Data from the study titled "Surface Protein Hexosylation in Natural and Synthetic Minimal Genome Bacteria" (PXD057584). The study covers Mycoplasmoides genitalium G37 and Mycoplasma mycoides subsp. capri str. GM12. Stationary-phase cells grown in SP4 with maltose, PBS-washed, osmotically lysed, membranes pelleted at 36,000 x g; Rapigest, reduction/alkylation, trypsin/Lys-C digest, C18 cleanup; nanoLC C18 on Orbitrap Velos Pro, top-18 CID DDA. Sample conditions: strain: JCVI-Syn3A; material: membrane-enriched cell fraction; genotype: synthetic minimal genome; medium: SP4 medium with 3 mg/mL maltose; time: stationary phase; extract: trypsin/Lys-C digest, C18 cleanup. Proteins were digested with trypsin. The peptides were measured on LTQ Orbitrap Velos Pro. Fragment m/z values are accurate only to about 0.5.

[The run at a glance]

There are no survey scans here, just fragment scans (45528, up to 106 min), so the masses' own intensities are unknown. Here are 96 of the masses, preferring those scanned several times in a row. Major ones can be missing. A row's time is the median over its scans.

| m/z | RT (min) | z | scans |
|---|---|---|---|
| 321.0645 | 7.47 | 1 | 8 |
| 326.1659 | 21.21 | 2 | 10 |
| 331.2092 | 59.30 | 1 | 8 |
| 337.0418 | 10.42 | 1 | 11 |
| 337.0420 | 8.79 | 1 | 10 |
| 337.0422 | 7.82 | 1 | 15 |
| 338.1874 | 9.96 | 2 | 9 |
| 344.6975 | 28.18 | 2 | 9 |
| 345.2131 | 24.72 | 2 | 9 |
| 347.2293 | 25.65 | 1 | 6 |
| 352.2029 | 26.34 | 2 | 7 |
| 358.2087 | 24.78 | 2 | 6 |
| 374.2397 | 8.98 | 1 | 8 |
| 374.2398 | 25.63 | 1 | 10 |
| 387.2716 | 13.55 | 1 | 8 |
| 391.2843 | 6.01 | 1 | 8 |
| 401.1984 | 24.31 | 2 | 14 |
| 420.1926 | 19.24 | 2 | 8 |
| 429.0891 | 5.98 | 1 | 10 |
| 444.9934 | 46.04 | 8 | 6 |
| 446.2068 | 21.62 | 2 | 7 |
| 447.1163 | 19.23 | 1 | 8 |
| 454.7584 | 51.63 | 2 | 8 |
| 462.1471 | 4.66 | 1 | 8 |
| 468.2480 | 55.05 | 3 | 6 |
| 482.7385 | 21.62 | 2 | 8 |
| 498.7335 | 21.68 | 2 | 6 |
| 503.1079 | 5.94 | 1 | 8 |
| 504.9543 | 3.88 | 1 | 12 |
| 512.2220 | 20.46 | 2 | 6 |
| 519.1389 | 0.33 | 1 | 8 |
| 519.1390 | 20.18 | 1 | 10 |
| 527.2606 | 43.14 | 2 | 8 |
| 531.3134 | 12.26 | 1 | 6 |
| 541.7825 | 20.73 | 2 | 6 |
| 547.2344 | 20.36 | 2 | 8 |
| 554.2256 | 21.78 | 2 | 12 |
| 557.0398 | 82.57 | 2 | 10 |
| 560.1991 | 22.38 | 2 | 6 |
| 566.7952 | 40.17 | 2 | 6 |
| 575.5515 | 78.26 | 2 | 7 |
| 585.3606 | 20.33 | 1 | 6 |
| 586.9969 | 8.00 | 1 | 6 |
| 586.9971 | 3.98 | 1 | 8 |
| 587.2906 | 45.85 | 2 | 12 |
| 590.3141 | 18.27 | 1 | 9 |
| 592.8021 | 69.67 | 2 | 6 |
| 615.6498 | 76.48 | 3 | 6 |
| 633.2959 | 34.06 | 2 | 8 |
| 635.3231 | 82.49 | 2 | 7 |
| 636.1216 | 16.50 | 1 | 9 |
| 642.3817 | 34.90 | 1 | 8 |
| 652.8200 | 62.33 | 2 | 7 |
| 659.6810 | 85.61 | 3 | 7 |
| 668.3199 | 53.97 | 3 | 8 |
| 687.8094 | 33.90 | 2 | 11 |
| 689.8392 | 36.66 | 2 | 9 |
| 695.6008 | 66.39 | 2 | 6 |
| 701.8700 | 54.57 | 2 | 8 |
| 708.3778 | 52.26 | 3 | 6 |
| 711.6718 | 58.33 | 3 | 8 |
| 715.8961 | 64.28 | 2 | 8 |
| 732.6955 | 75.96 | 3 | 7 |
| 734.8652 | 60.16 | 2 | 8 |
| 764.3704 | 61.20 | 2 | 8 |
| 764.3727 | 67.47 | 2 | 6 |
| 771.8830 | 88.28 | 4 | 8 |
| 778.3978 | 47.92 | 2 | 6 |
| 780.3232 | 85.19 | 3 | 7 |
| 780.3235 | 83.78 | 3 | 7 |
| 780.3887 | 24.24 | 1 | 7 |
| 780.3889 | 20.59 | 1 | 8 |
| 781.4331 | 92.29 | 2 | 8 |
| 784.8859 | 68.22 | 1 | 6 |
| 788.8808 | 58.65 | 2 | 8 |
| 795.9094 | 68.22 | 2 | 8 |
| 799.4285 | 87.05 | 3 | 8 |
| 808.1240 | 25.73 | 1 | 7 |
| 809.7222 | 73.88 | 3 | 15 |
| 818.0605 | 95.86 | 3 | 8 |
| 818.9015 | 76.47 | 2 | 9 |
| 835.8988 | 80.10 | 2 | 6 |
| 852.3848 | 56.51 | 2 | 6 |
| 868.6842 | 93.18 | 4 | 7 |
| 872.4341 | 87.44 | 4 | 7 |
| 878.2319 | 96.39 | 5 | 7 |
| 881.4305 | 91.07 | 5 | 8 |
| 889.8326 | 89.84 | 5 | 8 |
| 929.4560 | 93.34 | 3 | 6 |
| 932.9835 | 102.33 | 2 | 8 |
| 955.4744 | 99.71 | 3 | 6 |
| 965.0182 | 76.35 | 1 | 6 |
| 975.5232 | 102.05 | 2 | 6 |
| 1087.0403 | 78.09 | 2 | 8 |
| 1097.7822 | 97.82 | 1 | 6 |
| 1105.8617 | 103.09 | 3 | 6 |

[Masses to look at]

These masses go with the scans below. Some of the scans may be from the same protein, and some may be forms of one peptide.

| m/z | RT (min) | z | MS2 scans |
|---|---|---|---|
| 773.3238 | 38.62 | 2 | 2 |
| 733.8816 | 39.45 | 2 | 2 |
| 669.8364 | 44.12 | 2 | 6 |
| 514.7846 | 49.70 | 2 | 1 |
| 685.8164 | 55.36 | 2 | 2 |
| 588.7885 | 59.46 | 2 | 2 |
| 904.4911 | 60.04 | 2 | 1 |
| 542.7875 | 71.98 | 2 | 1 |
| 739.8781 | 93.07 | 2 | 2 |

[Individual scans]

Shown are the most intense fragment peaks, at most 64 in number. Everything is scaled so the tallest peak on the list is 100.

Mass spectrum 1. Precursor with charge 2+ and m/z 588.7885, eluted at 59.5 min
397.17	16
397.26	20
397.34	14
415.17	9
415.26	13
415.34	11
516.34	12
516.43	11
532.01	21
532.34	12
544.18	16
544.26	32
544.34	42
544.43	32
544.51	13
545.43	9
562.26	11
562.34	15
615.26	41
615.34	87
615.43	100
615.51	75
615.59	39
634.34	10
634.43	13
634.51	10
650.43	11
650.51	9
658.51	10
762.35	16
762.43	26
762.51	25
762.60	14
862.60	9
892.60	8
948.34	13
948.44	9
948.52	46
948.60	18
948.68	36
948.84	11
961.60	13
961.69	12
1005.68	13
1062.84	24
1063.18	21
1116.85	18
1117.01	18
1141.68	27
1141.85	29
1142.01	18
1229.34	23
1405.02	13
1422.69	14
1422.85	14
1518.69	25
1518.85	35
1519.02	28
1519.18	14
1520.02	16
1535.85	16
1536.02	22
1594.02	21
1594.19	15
Ranked matches:
#1 EVWFPEQNK | 60%
#2 another sequence or form | 40%
Protein: Serine--tRNA ligase (serS, Q6MUG5, Mycoplasma mycoides), if the peptide is right
Peak annotations: 615.43 y_5, 948.52 y_7, 544.34 b_4-H2O, 762.43 y_6, 397.26 b_3-H2O, 562.34 b_4, 415.26 b_3

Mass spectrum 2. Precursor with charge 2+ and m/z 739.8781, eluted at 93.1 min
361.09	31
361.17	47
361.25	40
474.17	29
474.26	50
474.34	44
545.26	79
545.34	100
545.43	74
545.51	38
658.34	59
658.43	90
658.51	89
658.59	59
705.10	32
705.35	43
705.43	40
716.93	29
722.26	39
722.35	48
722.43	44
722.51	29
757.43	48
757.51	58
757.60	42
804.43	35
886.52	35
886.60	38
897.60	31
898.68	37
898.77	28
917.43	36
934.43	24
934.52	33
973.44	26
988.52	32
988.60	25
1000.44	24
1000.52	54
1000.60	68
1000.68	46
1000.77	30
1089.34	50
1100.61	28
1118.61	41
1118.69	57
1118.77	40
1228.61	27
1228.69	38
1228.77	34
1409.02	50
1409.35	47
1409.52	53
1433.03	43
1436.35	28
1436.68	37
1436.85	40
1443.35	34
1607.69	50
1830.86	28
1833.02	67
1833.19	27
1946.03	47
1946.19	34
Ranked matches:
#1 SYDLNEVIALADR | 99%
Protein: ABC transporter family protein (TS59_0010, A0AAE2JT38, Mycoplasma mycoides)
Peak annotations: 545.34 y_5, 658.43 y_6, 1000.60 y_9, 757.51 y_7, 1118.69 b_10, 474.26 y_4, 722.35 b_6, 361.17 y_3, 1228.69 y_11, 886.60 y_8, 934.52 b_8, 1100.61 b_10-H2O, 988.60 b_9-NH3

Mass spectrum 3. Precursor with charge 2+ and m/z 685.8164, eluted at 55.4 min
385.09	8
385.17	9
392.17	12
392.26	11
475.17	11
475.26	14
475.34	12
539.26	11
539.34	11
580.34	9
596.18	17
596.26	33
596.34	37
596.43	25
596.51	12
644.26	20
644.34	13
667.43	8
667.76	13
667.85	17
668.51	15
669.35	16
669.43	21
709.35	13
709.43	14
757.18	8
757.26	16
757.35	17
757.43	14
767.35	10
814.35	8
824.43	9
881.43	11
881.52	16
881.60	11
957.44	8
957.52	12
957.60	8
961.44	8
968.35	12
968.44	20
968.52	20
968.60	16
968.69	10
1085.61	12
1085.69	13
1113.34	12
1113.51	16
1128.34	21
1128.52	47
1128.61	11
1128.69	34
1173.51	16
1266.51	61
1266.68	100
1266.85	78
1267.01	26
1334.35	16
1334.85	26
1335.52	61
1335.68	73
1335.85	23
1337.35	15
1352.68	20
Ranked matches:
#1 ELC[+57.0215]SGDIGFSSAK | 90%
Protein: Serine--tRNA ligase (serS, Q6MUG5, Mycoplasma mycoides)
Peak annotations: 1128.52 y_11, 596.34 y_6, 968.52 y_10, 644.26 b_6-H2O, 757.35 b_7-H2O, 881.52 y_9, 709.43 y_7, 392.17 y_4, 539.34 y_5, 385.17 b_3-H2O, 824.43 y_8, 814.35 b_8-H2O, 961.44 b_9-H2O

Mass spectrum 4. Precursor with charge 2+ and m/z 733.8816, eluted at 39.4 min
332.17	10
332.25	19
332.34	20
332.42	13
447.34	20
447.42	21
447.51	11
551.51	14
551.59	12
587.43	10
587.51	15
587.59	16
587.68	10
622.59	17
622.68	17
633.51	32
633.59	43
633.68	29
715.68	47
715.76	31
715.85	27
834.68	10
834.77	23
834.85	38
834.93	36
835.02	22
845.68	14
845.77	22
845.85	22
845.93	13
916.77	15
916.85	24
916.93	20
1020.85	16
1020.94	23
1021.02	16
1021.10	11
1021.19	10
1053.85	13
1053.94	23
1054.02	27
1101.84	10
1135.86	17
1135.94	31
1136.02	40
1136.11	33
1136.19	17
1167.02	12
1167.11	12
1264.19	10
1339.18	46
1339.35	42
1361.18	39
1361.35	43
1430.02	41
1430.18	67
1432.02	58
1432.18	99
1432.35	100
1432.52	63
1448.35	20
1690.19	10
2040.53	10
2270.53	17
Ranked matches: unknown

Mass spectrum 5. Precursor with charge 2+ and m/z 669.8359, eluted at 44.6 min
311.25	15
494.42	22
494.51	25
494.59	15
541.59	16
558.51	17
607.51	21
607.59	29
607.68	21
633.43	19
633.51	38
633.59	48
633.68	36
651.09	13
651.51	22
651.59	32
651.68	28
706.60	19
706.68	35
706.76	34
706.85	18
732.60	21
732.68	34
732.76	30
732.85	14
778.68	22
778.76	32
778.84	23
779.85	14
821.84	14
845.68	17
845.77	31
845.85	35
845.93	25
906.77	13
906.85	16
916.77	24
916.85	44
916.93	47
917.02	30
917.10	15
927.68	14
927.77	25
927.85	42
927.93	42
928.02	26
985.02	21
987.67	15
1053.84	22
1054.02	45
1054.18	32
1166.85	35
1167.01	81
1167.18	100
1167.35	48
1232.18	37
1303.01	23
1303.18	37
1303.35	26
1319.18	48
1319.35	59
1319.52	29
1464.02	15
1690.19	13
Ranked matches:
#1 GDIHALVGEN[+0.9840]GAGK | 30%
#2 another sequence or form | 70%
Protein: ABC transporter family protein (TS59_0010, A0AAE2JT38, Mycoplasma mycoides), if the peptide is right
Peak annotations: 1167.01 y_12, 633.59 y_7, 916.93 y_10, 1054.02 y_11, 706.68 b_7, 845.85 y_9, 732.68 y_8, 607.59 b_6, 494.51 b_5, 558.51 y_6-H2O

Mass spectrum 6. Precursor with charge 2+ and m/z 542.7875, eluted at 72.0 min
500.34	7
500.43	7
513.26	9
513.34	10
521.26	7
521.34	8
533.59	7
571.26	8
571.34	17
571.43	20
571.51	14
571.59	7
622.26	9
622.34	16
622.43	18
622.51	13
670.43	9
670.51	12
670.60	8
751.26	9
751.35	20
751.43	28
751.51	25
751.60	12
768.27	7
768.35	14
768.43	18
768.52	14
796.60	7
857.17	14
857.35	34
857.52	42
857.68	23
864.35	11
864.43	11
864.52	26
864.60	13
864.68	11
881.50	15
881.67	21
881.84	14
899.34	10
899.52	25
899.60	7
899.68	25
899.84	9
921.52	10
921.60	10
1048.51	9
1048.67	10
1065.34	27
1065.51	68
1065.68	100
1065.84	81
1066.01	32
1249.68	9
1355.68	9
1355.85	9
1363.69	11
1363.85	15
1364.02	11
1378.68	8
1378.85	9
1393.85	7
Ranked matches:
#1 YGLETFNIK | 90%
Protein: ABC transporter family protein (TS59_0010, A0AAE2JT38, Mycoplasma mycoides)
Peak annotations: 751.43 y_6, 864.52 y_7, 622.43 y_5, 921.60 y_8, 521.34 y_4

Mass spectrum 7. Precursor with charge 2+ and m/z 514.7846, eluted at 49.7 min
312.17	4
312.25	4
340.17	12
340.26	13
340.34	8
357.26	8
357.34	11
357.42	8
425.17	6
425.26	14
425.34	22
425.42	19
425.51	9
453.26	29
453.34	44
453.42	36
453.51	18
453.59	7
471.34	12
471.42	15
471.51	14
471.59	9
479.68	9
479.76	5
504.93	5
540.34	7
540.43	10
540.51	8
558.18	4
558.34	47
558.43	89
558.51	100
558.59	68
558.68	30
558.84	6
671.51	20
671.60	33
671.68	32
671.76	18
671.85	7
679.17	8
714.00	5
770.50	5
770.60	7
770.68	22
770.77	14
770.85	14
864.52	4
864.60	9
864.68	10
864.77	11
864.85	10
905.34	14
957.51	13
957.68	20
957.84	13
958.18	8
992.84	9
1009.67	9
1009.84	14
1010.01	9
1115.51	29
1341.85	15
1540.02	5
Ranked matches:
#1 EEVISNPIK | 90%
Protein: ABC transporter family protein (TS59_0010, A0AAE2JT38, Mycoplasma mycoides)
Peak annotations: 558.51 y_5, 453.34 b_4-H2O, 671.60 y_6, 770.68 y_7, 340.26 b_3-H2O, 471.34 b_4 or y_4, 357.34 y_3, 864.77 b_8-H2O, 540.43 b_5-H2O or y_5-H2O

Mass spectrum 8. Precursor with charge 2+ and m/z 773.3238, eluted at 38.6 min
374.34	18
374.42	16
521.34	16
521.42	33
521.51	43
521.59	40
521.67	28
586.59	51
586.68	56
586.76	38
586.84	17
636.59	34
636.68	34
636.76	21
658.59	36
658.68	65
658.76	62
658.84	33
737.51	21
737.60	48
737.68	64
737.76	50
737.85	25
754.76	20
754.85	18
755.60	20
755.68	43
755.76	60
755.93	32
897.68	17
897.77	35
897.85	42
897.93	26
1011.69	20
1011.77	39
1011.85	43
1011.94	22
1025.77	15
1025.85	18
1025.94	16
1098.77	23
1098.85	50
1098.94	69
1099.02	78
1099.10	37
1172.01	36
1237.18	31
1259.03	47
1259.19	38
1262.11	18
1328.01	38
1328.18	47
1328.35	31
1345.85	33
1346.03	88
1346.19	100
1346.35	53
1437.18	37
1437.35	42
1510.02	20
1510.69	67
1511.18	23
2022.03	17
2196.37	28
Ranked matches:
#1 ISSC[+57.0215]SNC[+57.0215]TDFQAR | 90%
Protein: Serine--tRNA ligase (serS, Q6MUG5, Mycoplasma mycoides)
Peak annotations: 1098.94 y_9, 737.68 y_6, 521.51 y_4, 1011.85 y_8, 897.85 y_7, 636.68 y_5, 1345.85 y_11, 374.34 y_3, 1025.85 b_9

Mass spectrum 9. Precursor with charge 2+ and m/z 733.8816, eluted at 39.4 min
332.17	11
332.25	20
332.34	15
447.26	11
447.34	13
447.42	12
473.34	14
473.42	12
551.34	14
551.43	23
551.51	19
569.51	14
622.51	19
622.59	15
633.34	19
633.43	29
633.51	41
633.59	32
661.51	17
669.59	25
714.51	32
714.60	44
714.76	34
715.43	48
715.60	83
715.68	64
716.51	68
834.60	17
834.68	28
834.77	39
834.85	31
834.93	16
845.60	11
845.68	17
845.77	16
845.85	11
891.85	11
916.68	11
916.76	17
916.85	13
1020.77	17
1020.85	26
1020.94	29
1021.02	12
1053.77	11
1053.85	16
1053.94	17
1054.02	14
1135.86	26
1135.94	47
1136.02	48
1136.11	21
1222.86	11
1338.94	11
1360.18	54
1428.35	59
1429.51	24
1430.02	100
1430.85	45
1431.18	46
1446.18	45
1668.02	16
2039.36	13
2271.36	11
Ranked matches:
#1 KGDIHALVGEN[+0.9840]GAGK | 50%
#2 another sequence or form | 50%
Protein: ABC transporter family protein (TS59_0010, A0AAE2JT38, Mycoplasma mycoides), if the peptide is right
Peak annotations: 715.60 y_8-NH3, 1136.02 b_11, 633.51 y_7, 834.77 b_8, 1020.94 b_10, 551.43 b_5, 332.25 y_4, 622.51 b_6, 916.76 y_10, 1053.94 y_11, 845.68 y_9, 447.34 y_5, 891.85 b_9, 1338.94 y_14

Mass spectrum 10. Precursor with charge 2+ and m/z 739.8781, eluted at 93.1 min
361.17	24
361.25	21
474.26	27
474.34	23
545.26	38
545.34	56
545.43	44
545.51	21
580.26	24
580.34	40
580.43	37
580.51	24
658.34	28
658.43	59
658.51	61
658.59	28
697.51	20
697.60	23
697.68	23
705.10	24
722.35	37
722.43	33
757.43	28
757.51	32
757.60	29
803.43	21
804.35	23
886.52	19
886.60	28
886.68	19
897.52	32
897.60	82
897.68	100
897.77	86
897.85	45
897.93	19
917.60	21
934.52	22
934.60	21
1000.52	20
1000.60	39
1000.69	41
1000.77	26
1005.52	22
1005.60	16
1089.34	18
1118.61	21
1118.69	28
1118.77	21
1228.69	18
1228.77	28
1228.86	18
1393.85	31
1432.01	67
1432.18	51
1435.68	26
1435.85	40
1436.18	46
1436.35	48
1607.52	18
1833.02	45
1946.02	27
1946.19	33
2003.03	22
The same precursor as scan 2 and at about the same time. Shared peaks include that scan's y_3, y_4, y_5, y_6, y_7, y_8, y_9 and y_11.
Ranked matches:
#1 SYDLNEVIALADR | 99%
Protein: ABC transporter family protein (TS59_0010, A0AAE2JT38, Mycoplasma mycoides)
Peak annotations: 658.51 y_6, 545.34 y_5, 1000.69 y_9, 722.35 b_6, 757.51 y_7, 1228.77 y_11, 1118.69 b_10, 886.60 y_8, 474.26 y_4, 361.17 y_3, 804.35 b_7-NH3, 1005.52 b_9, 934.52 b_8, 803.43 b_7-H2O

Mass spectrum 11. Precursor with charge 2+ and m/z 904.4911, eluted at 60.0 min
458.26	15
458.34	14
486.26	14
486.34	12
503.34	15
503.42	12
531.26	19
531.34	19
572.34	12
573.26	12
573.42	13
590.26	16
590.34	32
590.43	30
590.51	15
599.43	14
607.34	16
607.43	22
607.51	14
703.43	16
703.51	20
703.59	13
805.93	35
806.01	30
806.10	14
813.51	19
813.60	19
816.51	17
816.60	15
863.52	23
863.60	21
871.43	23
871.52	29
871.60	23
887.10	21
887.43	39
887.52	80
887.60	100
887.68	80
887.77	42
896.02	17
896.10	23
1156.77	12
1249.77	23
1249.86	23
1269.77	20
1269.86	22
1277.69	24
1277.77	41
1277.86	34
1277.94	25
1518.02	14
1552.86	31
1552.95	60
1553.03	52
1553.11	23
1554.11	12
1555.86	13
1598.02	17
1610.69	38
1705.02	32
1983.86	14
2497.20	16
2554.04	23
Ranked matches:
#1 VRPGEIVAVAGVEGNGQR | 90%
Protein: ABC transporter family protein (TS59_0010, A0AAE2JT38, Mycoplasma mycoides)
Peak annotations: 887.60 y_9, 1552.95 y_16, 1277.77 b_13, 1249.77 a_13, 1269.86 y_13, 531.26 y_5, 816.51 y_8, 1156.77 y_12

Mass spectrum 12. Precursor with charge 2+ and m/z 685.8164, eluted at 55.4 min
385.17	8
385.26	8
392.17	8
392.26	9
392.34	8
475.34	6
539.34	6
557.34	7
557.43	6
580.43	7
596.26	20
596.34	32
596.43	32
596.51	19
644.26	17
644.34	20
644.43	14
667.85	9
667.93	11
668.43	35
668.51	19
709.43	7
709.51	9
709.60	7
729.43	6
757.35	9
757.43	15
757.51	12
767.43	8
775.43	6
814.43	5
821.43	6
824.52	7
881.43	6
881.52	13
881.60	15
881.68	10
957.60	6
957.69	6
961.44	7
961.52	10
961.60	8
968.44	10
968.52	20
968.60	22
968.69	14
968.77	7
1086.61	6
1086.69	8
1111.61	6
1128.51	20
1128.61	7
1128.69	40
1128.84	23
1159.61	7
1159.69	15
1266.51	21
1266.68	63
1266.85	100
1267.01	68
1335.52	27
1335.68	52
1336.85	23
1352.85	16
Same precursor as scan 3 and at about the same time. Recurring here: scan 3's y_4, y_5, y_6, y_7, y_8, y_9, y_10 and y_11.
Ranked matches:
#1 ELC[+57.0215]SGDIGFSSAK | 90%
Protein: Serine--tRNA ligase (serS, Q6MUG5, Mycoplasma mycoides)
Peak annotations: 1128.69 y_11, 596.43 y_6, 968.60 y_10, 644.34 b_6-H2O, 881.60 y_9, 757.43 b_7-H2O, 961.52 b_9-H2O, 392.26 y_4, 709.51 y_7, 385.17 b_3-H2O, 824.52 y_8, 539.34 y_5, 775.43 b_7, 1111.61 y_11-NH3, 814.43 b_8-H2O

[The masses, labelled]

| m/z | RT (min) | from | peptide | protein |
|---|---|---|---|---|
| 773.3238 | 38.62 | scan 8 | ISSC[+57.0215]SNC[+57.0215]TDFQAR | serS |
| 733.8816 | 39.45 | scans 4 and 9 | KGDIHALVGEN[+0.9840]GAGK (uncertain) | ABC transporter family protein (A0AAE2JT38), if the peptide is right |
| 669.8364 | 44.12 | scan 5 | GDIHALVGEN[+0.9840]GAGK (only a guess) | ABC transporter family protein (A0AAE2JT38), if the peptide is right |
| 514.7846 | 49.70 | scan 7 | EEVISNPIK | ABC transporter family protein (A0AAE2JT38) |
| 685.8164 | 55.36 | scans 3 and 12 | ELC[+57.0215]SGDIGFSSAK | serS |
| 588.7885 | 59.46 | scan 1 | EVWFPEQNK (uncertain) | serS, if the peptide is right |
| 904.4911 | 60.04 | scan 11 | VRPGEIVAVAGVEGNGQR | ABC transporter family protein (A0AAE2JT38) |
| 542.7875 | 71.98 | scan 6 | YGLETFNIK | ABC transporter family protein (A0AAE2JT38) |
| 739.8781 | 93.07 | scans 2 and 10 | SYDLNEVIALADR | ABC transporter family protein (A0AAE2JT38) |

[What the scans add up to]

- Scans 2, 6, 7, 10 and 11: 4 peptides of ABC transporter family protein (TS59_0010, A0AAE2JT38, Mycoplasma mycoides). These scans cover residues 75-83, 283-309 and 471-483 of its 538 residues. Scans 5 and 9 may belong here too.
- Scans 3, 8 and 12: 2 peptides of Serine--tRNA ligase (serS, Q6MUG5, Mycoplasma mycoides). These scans cover residues 321-333 and 350-362 of its 422 residues. Scan 1 may belong here too.